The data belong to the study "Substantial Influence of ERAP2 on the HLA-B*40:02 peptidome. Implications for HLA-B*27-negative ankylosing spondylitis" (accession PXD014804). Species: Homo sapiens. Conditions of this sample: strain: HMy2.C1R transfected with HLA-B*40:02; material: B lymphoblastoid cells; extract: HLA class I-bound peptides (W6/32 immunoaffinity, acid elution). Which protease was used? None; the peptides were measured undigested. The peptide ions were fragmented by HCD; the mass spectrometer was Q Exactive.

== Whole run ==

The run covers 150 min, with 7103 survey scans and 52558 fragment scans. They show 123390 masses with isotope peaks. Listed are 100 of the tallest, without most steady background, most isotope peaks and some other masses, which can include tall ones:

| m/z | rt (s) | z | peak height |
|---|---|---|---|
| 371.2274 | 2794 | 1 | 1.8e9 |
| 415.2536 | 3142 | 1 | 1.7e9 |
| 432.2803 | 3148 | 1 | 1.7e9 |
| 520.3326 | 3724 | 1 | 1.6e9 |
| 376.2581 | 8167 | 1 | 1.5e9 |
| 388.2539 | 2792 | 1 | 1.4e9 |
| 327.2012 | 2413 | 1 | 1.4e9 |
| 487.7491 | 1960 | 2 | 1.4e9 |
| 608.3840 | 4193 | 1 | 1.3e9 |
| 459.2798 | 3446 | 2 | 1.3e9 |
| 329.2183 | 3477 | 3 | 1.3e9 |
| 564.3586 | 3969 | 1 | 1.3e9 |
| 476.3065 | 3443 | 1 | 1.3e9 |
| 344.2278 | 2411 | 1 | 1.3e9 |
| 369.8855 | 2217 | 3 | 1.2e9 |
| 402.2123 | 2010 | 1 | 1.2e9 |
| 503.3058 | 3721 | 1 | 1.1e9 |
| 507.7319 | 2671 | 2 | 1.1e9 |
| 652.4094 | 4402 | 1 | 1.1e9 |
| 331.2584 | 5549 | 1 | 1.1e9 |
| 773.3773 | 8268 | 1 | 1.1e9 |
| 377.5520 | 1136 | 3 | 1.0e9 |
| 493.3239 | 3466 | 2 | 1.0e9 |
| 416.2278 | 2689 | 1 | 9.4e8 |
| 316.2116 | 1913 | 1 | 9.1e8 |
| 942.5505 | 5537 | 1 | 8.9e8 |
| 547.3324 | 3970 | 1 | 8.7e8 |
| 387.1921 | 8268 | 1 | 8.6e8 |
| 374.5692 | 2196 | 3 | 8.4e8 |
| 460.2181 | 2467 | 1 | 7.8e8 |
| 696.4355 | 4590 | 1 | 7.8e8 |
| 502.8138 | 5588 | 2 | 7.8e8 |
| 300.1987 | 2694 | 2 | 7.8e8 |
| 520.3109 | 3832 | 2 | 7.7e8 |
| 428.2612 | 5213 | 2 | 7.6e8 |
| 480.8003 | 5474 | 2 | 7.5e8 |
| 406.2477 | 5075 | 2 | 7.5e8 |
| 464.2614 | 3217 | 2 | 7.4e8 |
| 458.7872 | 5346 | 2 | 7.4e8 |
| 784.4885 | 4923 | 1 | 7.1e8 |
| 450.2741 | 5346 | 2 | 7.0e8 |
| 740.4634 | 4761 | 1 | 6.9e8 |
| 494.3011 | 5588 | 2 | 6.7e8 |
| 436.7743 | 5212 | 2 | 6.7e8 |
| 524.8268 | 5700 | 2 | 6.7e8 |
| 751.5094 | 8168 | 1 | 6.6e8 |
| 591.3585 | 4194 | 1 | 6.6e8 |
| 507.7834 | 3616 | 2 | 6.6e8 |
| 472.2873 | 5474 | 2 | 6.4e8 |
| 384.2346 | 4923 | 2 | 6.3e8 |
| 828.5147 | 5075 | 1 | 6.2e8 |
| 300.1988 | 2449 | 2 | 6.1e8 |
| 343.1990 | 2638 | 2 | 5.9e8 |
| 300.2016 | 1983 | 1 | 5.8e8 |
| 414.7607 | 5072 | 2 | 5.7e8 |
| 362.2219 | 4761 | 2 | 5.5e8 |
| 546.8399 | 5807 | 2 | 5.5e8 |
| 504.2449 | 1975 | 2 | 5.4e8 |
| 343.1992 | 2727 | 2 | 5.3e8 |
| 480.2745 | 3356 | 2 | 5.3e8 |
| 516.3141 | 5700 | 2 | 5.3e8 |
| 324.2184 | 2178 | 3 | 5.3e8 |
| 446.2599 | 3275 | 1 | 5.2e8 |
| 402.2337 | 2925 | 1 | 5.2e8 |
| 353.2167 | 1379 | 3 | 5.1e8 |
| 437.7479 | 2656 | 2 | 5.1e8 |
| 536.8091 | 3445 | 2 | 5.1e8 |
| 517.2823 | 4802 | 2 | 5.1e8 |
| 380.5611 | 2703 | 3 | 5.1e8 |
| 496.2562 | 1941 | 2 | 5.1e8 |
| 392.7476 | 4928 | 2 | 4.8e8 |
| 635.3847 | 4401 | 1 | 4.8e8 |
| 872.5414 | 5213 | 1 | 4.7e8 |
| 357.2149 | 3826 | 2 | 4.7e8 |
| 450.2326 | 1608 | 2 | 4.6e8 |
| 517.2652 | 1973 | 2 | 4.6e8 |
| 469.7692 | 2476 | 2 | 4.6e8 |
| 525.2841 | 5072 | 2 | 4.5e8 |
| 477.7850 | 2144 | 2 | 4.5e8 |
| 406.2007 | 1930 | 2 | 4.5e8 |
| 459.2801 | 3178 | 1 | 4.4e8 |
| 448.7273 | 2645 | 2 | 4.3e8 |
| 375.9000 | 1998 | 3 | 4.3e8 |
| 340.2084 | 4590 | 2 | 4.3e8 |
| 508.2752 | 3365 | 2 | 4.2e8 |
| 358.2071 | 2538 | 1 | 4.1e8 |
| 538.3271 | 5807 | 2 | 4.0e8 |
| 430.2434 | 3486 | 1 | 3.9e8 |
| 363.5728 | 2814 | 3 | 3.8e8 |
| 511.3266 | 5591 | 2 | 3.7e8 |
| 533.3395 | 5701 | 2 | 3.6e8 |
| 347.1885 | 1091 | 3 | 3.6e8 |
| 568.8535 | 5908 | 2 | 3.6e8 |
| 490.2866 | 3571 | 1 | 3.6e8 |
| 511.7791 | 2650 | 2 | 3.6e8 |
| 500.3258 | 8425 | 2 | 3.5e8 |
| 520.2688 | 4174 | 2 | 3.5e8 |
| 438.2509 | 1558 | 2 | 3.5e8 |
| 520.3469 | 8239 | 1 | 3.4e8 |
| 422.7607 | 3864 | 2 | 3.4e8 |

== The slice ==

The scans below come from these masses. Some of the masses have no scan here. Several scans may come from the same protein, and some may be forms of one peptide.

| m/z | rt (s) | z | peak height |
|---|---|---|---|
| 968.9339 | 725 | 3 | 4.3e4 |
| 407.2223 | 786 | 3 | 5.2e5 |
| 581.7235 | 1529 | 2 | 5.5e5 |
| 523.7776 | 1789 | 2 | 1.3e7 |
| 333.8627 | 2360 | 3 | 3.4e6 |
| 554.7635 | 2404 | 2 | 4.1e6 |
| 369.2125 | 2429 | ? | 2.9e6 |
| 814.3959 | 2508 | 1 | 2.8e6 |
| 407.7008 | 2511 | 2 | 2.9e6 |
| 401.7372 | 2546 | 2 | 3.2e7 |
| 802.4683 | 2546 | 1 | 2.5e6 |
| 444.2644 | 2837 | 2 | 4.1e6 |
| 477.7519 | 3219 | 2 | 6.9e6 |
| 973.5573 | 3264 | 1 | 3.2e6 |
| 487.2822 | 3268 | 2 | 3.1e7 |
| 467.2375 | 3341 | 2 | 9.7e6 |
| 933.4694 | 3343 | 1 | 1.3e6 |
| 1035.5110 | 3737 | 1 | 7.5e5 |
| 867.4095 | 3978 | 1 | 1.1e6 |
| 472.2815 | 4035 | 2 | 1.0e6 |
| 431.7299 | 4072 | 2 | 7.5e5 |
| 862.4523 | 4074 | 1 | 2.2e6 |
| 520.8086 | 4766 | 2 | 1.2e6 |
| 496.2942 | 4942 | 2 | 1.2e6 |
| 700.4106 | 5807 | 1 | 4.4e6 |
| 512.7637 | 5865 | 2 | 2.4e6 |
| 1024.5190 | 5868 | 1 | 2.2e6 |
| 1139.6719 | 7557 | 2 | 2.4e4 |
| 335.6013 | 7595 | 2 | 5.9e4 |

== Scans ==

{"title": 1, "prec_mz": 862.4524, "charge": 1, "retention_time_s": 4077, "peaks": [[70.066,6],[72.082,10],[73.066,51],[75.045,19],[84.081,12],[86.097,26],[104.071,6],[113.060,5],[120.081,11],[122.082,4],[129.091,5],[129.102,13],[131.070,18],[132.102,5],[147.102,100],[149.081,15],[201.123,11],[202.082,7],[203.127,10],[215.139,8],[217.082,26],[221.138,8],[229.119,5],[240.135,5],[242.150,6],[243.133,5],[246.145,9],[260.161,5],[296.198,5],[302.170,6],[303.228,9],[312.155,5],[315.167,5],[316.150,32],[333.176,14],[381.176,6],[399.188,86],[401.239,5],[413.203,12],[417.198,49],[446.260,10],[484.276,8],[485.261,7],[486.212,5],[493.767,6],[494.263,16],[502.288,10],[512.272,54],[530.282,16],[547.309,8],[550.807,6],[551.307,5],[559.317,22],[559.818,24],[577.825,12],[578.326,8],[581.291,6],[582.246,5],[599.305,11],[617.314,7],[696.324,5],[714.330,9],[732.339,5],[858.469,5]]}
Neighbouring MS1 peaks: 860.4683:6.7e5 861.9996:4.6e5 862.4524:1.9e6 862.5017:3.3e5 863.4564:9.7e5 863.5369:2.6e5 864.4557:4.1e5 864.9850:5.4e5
Marked peaks: y1 +L (132.102), y2 +N (246.145), y3 +S (333.176), y4 +I (446.260), y5 +T (547.309), b2 +SE (217.082), b3 +V (316.150), b4 +T (417.198), b5 +I (530.282), b6 +S (617.314), y3-H2O (315.167), b4-H2O (399.188), b5-H2O (512.272), b6-H2O (599.305), b7-NH3 (714.330), a5 (502.288), int. VT (201.123), int. SN (202.082), int. TI (215.139), int. EV (229.119), int. TIS (302.170), int. VTIS (401.239), V immonium (72.082), L/I immonium (86.097)
Ranking:
1) SEVTISNL	confident, 99%

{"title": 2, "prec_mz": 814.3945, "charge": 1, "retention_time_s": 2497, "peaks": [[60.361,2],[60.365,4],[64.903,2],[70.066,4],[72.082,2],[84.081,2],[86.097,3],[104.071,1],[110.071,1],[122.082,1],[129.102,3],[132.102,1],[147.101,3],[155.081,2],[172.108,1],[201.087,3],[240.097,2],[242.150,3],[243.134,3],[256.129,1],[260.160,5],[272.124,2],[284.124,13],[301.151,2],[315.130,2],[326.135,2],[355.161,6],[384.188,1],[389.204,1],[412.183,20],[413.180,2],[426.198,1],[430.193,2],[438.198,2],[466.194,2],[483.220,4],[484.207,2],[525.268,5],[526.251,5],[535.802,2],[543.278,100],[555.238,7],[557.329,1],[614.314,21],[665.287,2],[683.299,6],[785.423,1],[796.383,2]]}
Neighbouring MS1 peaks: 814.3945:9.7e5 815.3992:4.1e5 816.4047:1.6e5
Marked peaks: y1 +L (132.102), y2 +Q (260.160), y3 +E (389.204), y5 +PG (543.278), y6 +A (614.314), b2 +AE (201.087), b3 +A (272.124), b5 +PG (426.198), b6 +E (555.238), b7 +Q (683.299), y2-H2O (242.150), y5-H2O (525.268), y5-NH3 (526.251), b7-H2O (665.287), p-H2O (796.383), int. PG (155.081), int. PGE (284.124), int. GEQ (315.130), int. EAPG (355.161), int. PGEQ (412.183), P immonium (70.066), L/I immonium (86.097)
Ranking:
1) AEAPGEQL	confident, 99%

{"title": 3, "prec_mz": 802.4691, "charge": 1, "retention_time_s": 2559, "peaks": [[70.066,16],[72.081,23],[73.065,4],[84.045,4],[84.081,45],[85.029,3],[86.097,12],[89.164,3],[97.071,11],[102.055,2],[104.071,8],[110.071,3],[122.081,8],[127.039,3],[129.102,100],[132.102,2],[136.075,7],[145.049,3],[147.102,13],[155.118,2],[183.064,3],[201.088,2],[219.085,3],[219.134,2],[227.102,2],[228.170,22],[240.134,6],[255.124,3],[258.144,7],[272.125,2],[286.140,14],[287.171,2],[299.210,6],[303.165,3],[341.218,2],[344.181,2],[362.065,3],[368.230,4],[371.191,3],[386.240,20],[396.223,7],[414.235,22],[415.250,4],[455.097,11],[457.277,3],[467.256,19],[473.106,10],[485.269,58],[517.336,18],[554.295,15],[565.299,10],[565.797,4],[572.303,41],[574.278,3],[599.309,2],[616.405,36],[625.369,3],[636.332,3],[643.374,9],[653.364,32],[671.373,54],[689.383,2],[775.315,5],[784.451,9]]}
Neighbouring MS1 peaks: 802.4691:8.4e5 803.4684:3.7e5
Marked peaks: y1 +L (132.102), y5 (517.336), y6 +V (616.405), b3 +ADV (286.140), b4 +K (414.235), b5 +A (485.269), b6 +S (572.303), b7 +V (671.373), b4-H2O (396.223), b5-H2O (467.256), b6-H2O (554.295), b7-H2O (653.364), a3 (258.144), a4 (386.240), a5 (457.277), a7 (643.374), p-H2O (784.451), int. VK (228.170), int. KAS (287.171), int. VKA (299.210), V immonium (72.081), K-NH3 immonium (84.081), L/I immonium (86.097)
Ranking:
1) ADVKASVL	confident, 99%

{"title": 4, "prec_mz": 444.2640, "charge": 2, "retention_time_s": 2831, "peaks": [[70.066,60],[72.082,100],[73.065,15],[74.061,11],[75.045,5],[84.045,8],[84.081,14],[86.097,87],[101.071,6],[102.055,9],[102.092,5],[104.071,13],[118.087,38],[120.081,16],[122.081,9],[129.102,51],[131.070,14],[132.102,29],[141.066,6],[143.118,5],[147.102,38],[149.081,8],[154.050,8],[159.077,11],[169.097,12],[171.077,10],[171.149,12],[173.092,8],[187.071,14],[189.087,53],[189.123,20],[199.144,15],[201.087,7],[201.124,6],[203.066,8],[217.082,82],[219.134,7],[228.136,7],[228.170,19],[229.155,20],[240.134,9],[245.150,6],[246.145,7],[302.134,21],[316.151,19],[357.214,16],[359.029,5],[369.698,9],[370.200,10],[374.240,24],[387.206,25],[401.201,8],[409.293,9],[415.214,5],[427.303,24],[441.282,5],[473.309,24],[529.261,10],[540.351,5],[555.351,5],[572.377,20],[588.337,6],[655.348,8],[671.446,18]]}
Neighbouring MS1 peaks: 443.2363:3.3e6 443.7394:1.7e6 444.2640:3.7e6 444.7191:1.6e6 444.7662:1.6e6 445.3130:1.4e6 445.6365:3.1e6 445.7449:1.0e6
Marked peaks: y1 +L (132.102), y2 +N (246.145), y3 +K (374.240), y4 +V (473.309), y5 +V (572.377), y6 +V (671.446), b2 +SE (217.082), b3 +V (316.151), b4 +V (415.214), y2-H2O (228.136), y3-NH3 (357.214), y5-NH3 (555.351), b7-NH3^2 (370.200), a2 (189.087), int. VV-CO (171.149), int. VV (199.144), int. VK (228.170), int. VVKN (441.282), V immonium (72.082), E-H2O immonium (84.045), K-NH3 immonium (84.081), L/I immonium (86.097), E immonium (102.055)
Ranking:
1) SEVVVKNL	confident, 99%

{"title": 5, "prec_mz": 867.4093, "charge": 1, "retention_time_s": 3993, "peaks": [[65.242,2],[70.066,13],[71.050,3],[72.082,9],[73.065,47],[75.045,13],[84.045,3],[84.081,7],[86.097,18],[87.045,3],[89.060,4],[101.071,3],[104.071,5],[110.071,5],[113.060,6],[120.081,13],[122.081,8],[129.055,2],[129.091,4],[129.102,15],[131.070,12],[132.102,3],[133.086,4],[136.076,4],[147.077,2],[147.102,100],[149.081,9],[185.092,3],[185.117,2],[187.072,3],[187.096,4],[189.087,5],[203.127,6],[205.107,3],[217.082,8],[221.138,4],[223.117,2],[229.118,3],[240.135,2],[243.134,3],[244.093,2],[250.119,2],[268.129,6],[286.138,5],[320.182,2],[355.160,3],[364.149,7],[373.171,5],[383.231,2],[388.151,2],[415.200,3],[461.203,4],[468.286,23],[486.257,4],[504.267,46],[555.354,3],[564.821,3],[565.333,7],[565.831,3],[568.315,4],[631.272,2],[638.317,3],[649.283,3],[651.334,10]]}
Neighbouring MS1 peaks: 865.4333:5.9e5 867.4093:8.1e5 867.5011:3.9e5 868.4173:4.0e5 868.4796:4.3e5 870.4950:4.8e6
Marked peaks: y1 +I (132.102), y3 +TS (320.182), y5 +PS (504.267), y6 +F (651.334), b2 +TD (217.082), b3 +F (364.149), b4 +P (461.203), b6 +ST (649.283), y5-H2O (486.257), b6-H2O (631.272), a2 (189.087), int. PST-H2O (268.129), int. PST (286.138), int. PSTS (373.171), P immonium (70.066), L/I immonium (86.097), F immonium (120.081)
Ranking:
1) TDFPSTSI	tentative, 60%
2) SEFPSTSI	doubtful, 35%

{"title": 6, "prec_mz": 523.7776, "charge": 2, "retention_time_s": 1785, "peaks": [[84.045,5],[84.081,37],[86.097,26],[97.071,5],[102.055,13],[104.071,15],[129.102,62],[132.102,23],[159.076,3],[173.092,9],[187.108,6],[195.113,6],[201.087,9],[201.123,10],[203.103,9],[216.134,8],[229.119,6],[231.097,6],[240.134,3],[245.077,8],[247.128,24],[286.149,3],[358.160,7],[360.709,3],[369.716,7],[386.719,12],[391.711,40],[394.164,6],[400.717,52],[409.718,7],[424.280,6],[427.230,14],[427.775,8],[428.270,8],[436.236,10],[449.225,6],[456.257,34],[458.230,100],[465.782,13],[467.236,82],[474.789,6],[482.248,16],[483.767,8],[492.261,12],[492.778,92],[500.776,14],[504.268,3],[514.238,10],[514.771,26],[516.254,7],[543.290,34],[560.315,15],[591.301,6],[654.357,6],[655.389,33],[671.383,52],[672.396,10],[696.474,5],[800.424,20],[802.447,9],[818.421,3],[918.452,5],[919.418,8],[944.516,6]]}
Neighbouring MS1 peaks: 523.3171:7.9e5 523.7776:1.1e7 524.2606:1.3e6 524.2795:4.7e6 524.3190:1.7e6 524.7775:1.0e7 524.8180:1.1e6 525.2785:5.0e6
Marked peaks: y1 +L (132.102), y2 +D (247.128), y4 +KE (504.268), y5 +S (591.301), b2 +RE (286.149), b4 +AV (456.257), b5 +S (543.290), b6 +K (671.383), b7 +E (800.424), b7^2 (400.717), b8^2 +D (458.230), y2-H2O (229.119), y3-H2O (358.160), b6-NH3 (654.357), b7-H2O^2 (391.711), b8-H2O^2 (449.225), p-H2O^2 (514.771), int. EA-CO (173.092), int. VS (187.108), int. EA (201.087), int. SK (216.134), int. ED (245.077), E-H2O immonium (84.045), K-NH3 immonium (84.081), L/I immonium (86.097), E immonium (102.055)
Ranking:
1) REAVSKEDL	fairly confident, 95%
2) SGRLEKEDL	doubtful, 5%

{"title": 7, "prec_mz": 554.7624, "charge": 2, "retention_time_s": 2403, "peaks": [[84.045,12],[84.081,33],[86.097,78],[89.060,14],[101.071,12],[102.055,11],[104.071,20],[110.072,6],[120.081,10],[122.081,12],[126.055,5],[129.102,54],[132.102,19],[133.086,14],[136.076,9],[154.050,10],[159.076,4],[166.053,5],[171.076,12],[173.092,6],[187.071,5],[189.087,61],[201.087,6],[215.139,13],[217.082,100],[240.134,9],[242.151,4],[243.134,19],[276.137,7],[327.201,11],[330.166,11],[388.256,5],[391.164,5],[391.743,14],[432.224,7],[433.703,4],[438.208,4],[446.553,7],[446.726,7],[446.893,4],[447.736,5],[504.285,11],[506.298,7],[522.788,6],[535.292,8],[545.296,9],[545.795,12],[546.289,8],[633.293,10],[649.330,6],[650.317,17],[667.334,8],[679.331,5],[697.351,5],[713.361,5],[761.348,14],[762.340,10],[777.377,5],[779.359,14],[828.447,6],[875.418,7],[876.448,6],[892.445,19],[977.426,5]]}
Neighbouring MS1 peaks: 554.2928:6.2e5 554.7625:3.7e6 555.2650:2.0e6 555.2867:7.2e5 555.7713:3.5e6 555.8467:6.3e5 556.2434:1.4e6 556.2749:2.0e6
Marked peaks: y1 +L (132.102), y3 +KQ (388.256), y4 +M[+15.9949] (535.292), y5 +D (650.317), y6 +E (779.359), y7 +L (892.445), y7^2 (446.726), b2 +SE (217.082), b3 +L (330.166), b8 (977.426), y2-H2O (242.151), y2-NH3 (243.134), y5-NH3 (633.293), y6-H2O (761.348), y6-NH3 (762.340), y7-CH4SO (828.447), y7-NH3 (875.418), y7-NH3^2 (438.208), a2 (189.087), int. M[+15.9949]K (276.137), int. DM[+15.9949]K (391.164), E-H2O immonium (84.045), K-NH3 immonium (84.081), L/I immonium (86.097), Q immonium (101.071), E immonium (102.055)
Ranking:
1) SELEDM[+15.9949]KQL	confident, 99%

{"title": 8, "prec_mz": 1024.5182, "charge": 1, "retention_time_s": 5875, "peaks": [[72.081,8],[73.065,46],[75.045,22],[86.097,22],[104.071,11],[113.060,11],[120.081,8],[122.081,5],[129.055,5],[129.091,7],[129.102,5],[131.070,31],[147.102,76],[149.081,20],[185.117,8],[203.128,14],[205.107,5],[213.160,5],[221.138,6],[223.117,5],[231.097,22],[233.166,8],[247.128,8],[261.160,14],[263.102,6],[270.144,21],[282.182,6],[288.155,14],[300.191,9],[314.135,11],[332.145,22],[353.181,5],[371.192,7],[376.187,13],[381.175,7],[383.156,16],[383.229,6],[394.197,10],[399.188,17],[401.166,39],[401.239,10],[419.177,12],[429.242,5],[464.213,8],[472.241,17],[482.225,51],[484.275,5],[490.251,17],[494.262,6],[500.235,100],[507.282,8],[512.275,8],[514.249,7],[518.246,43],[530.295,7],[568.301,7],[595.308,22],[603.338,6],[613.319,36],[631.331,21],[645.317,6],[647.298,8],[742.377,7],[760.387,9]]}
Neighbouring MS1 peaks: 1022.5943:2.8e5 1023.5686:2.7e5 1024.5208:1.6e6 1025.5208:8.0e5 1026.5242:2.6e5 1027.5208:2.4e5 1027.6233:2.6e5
Marked peaks: y2 +DI (247.128), y3 +F (394.197), y4 +I (507.282), b2 +TE (231.097), b3 +T (332.145), b4 +S (419.177), b5 +V (518.246), b6 +I (631.331), y3-H2O (376.187), b4-H2O (401.166), b5-H2O (500.235), b6-H2O (613.319), b7-H2O (760.387), a5 (490.251), a6 (603.338), int. TSV-H2O (270.144), int. SVI-H2O (282.182), int. TSV (288.155), int. SVI (300.191), int. TSVI (401.239), V immonium (72.081), L/I immonium (86.097), F immonium (120.081)
Ranking:
1) TETSVIFDI	confident, 99%

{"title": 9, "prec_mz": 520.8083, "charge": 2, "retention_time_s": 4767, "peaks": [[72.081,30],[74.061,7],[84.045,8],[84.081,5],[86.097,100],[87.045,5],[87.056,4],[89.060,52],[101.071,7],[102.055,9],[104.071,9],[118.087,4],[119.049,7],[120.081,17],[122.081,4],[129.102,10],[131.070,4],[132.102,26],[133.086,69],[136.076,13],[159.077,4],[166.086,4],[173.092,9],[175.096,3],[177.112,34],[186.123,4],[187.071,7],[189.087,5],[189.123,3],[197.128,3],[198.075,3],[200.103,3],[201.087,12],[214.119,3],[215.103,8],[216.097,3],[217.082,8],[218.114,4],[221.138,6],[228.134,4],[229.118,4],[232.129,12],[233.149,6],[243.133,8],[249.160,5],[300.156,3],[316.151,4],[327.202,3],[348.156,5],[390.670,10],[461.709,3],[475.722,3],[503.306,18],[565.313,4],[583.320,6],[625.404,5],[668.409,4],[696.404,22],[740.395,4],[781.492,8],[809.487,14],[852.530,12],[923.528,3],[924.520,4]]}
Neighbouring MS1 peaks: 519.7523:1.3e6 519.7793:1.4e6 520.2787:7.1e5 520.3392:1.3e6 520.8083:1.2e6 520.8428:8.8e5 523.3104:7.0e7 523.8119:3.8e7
Marked peaks: y1 +V (118.087), y2 +N (232.129), b5 (583.320), b6 +L (696.404), b7 +I (809.487), b8 +N (923.528), y2-H2O (214.119), y2-NH3 (215.103), y3-H2O (327.202), b5-H2O (565.313), a6 (668.409), a7 (781.492), V immonium (72.081), E-H2O immonium (84.045), L/I immonium (86.097), N immonium (87.056), E immonium (102.055)
Ranking:
1) REPLSLINV	leaning, 80%
2) other	doubtful, 20%

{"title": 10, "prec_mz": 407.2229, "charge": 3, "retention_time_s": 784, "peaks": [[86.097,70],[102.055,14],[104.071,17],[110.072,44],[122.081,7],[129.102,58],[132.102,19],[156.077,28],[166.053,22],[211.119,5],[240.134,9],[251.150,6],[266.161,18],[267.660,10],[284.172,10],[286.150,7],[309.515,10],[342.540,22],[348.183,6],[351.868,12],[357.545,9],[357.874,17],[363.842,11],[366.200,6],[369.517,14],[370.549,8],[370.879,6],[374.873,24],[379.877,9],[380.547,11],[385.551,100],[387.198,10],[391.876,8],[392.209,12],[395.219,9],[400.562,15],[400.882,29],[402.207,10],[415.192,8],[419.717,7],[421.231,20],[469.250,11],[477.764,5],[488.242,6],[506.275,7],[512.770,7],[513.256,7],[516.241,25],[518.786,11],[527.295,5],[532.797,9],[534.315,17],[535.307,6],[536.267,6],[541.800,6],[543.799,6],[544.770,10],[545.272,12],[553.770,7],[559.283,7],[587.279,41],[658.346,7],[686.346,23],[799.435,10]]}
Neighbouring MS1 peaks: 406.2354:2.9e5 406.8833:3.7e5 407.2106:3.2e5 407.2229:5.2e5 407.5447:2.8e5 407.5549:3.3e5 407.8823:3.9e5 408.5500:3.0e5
Marked peaks: y1 +H (156.077), y2 +K (284.172), y3 +H (421.231), y3^2 (211.119), y4 +I (534.315), y4^2 (267.660), b2 +RE (286.150), b3 +T (387.198), b4 +E (516.241), b5 +A (587.279), b6 +V (686.346), b7 +I (799.435), b9^2 +HK (532.797), y2-H2O (266.161), a5 (559.283), L/I immonium (86.097), E immonium (102.055), H immonium (110.072)
Ranking:
1) RETEAVIHKH	confident, 99%

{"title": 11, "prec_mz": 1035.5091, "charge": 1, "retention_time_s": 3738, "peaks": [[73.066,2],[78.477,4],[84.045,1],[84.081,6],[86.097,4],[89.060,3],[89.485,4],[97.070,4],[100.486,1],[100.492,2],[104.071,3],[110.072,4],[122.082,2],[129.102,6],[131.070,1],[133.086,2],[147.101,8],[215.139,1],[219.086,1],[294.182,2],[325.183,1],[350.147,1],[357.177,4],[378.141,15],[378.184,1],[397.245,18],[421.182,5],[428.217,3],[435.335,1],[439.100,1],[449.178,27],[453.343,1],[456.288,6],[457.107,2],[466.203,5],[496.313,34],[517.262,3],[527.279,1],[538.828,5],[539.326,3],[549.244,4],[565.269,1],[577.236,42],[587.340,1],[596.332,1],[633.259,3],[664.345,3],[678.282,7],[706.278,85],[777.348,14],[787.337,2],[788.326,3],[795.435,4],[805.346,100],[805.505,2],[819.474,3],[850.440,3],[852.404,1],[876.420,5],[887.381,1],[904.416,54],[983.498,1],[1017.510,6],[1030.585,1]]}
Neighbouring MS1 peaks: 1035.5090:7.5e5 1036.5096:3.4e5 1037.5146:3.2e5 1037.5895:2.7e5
Marked peaks: y5 (587.340), y7 +HA (795.435), b3 +[-17.0265]-QEH (378.141), b4 +A (449.178), b5 +Q (577.236), b6 +E (706.278), b7 +V (805.346), b8 +V (904.416), b7-H2O (787.337), b7-NH3 (788.326), b8-NH3 (887.381), a1 (84.045), a3 (350.147), a4 (421.182), a5 (549.244), a6 (678.282), a7 (777.348), a8 (876.420), int. QEV (357.177), int. AQEV (428.217), int. EHAQ (466.203), L/I immonium (86.097), H immonium (110.072)
Ranking:
1) [-17.0265]-QEHAQEVVL	confident, 99%

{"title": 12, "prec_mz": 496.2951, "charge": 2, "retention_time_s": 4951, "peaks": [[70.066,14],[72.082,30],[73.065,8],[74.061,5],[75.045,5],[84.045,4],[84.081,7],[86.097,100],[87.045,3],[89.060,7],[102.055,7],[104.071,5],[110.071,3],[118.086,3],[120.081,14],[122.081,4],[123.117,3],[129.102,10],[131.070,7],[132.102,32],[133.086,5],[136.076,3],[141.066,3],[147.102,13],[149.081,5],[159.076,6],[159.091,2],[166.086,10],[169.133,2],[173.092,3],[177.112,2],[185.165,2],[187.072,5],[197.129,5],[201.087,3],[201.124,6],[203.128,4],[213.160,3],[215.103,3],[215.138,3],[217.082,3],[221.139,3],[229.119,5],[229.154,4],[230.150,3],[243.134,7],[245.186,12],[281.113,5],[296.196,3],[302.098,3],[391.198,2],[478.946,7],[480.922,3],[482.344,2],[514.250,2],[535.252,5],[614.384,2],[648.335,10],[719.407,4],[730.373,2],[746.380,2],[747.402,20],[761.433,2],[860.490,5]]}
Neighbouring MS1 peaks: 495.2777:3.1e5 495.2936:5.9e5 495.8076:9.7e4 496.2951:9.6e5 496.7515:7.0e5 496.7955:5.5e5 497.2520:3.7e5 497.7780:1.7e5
Marked peaks: y1 +L (132.102), y2 +L (245.186), b4 (535.252), b5 +I (648.335), b6 +V (747.402), b7 +L (860.490), b6-NH3 (730.373), a2 (230.150), a6 (719.407), int. IV-CO (185.165), int. IV (213.160), int. NYI (391.198), V immonium (72.082), E-H2O immonium (84.045), K-NH3 immonium (84.081), L/I immonium (86.097), E immonium (102.055), Y immonium (136.076)
Ranking:
1) KENYIVLL	leaning, 80%
2) ASVYNIVLI	doubtful, 15%

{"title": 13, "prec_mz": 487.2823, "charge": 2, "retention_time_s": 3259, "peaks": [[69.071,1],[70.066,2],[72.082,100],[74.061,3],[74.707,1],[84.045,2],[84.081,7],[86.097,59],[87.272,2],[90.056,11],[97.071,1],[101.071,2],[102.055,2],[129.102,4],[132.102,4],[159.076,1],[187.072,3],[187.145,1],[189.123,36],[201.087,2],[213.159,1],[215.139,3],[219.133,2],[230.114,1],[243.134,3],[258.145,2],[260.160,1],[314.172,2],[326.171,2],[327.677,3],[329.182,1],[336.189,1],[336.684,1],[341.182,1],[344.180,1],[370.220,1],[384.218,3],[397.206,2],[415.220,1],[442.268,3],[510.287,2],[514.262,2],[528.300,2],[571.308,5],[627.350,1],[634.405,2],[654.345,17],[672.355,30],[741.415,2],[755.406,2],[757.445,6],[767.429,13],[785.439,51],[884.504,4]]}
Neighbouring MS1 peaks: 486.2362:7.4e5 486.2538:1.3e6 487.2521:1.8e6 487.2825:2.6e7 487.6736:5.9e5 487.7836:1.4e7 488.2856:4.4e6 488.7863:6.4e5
Marked peaks: y1 +A (90.056), y2 +V (189.123), b2 +KE (258.145), b3 +A (329.182), b4 +I (442.268), b5 +E (571.308), b6 +T (672.355), b6^2 (336.684), b7 +I (785.439), b8 +V (884.504), b6-H2O (654.345), b6-H2O^2 (327.677), b7-H2O (767.429), b7-H2O^2 (384.218), a7 (757.445), int. TI-CO (187.145), int. EA (201.087), int. IV (213.159), int. TI (215.139), int. IE (243.134), int. EAI (314.172), int. IET-H2O (326.171), int. IET (344.180), int. AIET (415.220), V immonium (72.082), T immonium (74.061), E-H2O immonium (84.045), K-NH3 immonium (84.081), L/I immonium (86.097), E immonium (102.055)
Ranking:
1) KEAIETIVA	confident, 99%

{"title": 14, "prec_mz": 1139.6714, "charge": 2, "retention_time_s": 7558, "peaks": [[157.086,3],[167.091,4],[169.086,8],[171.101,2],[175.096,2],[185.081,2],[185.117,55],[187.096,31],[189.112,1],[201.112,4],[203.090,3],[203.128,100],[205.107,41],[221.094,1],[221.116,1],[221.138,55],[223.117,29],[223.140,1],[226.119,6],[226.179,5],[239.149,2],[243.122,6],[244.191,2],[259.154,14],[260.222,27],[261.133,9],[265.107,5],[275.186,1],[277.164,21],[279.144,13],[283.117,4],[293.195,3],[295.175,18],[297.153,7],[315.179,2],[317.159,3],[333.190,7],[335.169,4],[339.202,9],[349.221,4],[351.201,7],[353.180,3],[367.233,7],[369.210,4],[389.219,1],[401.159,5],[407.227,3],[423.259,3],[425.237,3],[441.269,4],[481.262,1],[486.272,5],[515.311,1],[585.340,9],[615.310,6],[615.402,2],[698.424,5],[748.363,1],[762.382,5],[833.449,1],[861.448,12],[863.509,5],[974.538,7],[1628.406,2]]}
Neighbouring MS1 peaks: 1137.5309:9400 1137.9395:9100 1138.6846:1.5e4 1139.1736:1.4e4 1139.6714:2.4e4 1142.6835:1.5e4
Marked peaks: none made
Ranking: no peptide assigned

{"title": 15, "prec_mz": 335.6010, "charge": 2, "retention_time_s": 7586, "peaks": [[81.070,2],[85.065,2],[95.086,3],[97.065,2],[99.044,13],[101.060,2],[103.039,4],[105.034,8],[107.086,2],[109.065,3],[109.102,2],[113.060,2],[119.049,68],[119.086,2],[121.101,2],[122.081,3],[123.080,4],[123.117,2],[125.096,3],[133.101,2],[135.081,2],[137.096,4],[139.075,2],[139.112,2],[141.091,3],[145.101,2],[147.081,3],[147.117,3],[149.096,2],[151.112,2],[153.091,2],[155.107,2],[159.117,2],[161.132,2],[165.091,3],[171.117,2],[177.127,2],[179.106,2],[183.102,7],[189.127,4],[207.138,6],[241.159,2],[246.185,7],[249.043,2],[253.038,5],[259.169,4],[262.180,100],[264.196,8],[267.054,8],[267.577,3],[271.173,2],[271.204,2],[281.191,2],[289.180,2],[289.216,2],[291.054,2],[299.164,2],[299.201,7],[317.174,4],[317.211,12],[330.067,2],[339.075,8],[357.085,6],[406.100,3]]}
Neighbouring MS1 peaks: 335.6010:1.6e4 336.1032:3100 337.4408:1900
Marked peaks: none made
Ranking: no reliable match

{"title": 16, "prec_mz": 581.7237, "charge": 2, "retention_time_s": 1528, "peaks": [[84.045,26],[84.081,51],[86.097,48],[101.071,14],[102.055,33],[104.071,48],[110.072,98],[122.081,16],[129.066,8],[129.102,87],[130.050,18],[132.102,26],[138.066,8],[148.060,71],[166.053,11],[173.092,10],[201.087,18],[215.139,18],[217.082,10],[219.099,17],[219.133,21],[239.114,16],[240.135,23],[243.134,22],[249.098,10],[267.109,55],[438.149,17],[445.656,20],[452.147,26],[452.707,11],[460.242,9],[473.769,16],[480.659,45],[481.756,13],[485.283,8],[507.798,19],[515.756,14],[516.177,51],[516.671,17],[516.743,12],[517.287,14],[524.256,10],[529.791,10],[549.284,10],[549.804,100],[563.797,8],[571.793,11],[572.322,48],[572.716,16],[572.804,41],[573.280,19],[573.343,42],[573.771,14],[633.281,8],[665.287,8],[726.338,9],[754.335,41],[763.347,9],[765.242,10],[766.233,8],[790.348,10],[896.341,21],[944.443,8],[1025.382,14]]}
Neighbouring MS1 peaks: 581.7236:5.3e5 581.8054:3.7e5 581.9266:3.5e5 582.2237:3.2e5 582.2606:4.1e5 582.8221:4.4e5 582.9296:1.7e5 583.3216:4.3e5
Marked peaks: none made
Ranking: unidentified

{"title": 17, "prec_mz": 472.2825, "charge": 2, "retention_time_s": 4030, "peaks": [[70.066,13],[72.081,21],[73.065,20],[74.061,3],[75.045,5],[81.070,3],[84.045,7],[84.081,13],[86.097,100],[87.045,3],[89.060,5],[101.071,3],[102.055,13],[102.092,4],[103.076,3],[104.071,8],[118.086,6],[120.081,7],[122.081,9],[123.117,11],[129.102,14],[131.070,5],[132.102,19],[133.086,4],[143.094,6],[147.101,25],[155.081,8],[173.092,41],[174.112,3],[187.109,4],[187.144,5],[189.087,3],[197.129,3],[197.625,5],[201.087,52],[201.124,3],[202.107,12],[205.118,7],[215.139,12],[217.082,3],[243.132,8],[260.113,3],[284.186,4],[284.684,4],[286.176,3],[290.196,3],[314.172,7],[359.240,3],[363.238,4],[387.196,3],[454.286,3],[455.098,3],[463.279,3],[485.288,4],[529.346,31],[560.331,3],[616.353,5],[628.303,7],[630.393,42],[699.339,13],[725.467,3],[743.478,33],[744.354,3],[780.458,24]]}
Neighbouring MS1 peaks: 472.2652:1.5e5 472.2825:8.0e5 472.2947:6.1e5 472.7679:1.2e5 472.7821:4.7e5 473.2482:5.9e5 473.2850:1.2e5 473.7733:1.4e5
Marked peaks: y3 +RLA (359.240), y5 +GL (529.346), y6 +T (630.393), y7 +L (743.478), b2 +AE (201.087), b3 +L (314.172), y7-H2O (725.467), y7-H2O^2 (363.238), a2 (173.092), a3 (286.176), p-H2O^2 (463.279), int. LT-CO (187.144), int. LT-H2O (197.129), int. LT (215.139), int. EL (243.132), T immonium (74.061), E-H2O immonium (84.045), L/I immonium (86.097), E immonium (102.055)
Ranking:
1) AELTGLRLA	fairly confident, 95%

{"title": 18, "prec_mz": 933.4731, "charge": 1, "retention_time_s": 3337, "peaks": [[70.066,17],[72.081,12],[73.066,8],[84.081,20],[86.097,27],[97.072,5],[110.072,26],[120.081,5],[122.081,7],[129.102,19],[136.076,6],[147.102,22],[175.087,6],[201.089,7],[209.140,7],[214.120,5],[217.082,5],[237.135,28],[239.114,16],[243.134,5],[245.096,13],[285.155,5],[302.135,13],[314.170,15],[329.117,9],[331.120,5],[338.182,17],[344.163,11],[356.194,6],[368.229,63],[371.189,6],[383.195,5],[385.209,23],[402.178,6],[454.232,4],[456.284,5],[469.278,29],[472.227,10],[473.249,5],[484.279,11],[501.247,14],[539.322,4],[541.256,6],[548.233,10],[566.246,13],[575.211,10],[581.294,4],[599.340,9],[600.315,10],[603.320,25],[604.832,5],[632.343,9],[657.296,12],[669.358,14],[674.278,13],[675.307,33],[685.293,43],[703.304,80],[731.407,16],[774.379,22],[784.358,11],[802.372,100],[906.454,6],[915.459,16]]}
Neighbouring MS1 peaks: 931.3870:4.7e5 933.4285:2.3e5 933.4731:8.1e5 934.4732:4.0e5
Marked peaks: y3 +HVL (368.229), y4 +T (469.278), y5 +Y (632.343), y6 +V (731.407), b3 +SDV (302.135), b5 +YT (566.246), b6 +H (703.304), b7 +V (802.372), b5-H2O (548.233), b6-H2O (685.293), b7-H2O (784.358), a6 (675.307), a7 (774.379), p-H2O (915.459), int. HV-CO (209.140), int. HV (237.135), int. TH (239.114), int. THV (338.182), int. YTH (402.178), int. VYTH (501.247), V immonium (72.081), L/I immonium (86.097), H immonium (110.072), Y immonium (136.076)
Ranking:
1) SDVYTHVL	fairly confident, 90%

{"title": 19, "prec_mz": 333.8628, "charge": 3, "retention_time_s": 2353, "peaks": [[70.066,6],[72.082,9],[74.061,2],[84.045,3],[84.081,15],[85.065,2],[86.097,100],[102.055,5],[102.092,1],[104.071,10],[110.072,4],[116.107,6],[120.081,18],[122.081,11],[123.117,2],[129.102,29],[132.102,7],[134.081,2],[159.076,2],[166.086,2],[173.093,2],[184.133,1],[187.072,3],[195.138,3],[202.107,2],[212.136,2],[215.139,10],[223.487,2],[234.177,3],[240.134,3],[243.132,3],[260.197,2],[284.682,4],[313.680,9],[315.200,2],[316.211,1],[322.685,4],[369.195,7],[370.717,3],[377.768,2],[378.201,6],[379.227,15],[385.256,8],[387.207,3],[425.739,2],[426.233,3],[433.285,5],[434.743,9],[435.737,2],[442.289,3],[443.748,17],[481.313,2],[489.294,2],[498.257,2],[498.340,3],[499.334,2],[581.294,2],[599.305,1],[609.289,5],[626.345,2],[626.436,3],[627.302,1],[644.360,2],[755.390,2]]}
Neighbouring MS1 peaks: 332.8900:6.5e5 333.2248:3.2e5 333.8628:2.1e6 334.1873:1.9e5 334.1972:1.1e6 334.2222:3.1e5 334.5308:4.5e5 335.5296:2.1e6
Marked peaks: y1 +I (132.102), y5 (644.360), y5^2 (322.685), y6^2 +L (379.227), y7^2 +E (443.748), b2 +LE (243.132), b5 +LNE (599.305), b6 +R (755.390), b6^2 (378.201), b7^2 +L (434.743), y5-H2O (626.345), y5-H2O^2 (313.680), y6-NH3^2 (370.717), b5-H2O (581.294), b6-H2O^2 (369.195), b7-H2O^2 (425.739), b7-NH3^2 (426.233), a2 (215.139), L/I immonium (86.097)
Ranking:
1) LELNERLI	tentative, 45%
2) LELRENLL	tentative, 40%
3) other	doubtful, 15%

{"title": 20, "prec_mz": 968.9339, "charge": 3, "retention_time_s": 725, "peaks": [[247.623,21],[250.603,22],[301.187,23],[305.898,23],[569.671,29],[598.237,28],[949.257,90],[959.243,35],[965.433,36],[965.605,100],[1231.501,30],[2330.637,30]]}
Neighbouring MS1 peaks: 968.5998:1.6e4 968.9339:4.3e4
Marked peaks: none made
Ranking: no confident match

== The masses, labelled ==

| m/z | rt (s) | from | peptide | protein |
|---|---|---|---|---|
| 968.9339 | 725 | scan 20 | not assigned | - |
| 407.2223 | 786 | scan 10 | RETEAVIHKH | DNAAF5 |
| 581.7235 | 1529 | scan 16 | not assigned | - |
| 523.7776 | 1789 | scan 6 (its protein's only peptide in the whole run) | REAVSKEDL | PANK2 (rests on one peptide) |
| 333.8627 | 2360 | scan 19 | LELNERLI (only a guess) | DOCK11, if the peptide is right |
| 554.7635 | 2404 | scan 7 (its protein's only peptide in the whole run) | SELEDM[+15.9949]KQL | CCDC18 (rests on one peptide) |
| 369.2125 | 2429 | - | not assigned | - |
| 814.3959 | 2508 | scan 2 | AEAPGEQL | C19orf25 |
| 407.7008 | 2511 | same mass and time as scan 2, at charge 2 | AEAPGEQL | C19orf25 |
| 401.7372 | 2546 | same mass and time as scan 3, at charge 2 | ADVKASVL | NUP93 |
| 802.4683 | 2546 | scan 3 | ADVKASVL | NUP93 |
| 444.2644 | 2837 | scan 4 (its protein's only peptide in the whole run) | SEVVVKNL | GAS8 (rests on one peptide) |
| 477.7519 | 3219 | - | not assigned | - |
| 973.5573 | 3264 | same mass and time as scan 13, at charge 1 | KEAIETIVA | GNAS |
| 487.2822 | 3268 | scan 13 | KEAIETIVA | GNAS |
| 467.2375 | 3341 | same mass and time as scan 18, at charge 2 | SDVYTHVL | RMC1 |
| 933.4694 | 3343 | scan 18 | SDVYTHVL | RMC1 |
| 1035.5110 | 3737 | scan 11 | [-17.0265]-QEHAQEVVL | PUM3 |
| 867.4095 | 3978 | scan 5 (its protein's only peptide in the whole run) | TDFPSTSI (uncertain) | CREB3L2, if the peptide is right (rests on one peptide) |
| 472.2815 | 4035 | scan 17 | AELTGLRLA | PGAM5 |
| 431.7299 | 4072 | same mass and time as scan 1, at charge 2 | SEVTISNL | HEATR1 |
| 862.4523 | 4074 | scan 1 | SEVTISNL | HEATR1 |
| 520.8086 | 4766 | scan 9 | REPLSLINV (uncertain) | PGAM5, if the peptide is right |
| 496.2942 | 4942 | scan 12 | KENYIVLL (uncertain) | HEATR1, if the peptide is right |
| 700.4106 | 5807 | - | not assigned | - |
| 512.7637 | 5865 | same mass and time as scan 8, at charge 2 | TETSVIFDI | RMC1 |
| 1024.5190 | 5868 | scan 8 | TETSVIFDI | RMC1 |
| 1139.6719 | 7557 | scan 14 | not assigned | - |
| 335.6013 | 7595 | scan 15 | not assigned | - |

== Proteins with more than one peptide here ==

- Scans 8 and 18: 2 peptides of Regulator of MON1-CCZ1 complex (RMC1, Q96DM3). These scans cover residues 282-290 and 458-465 of its 657 residues.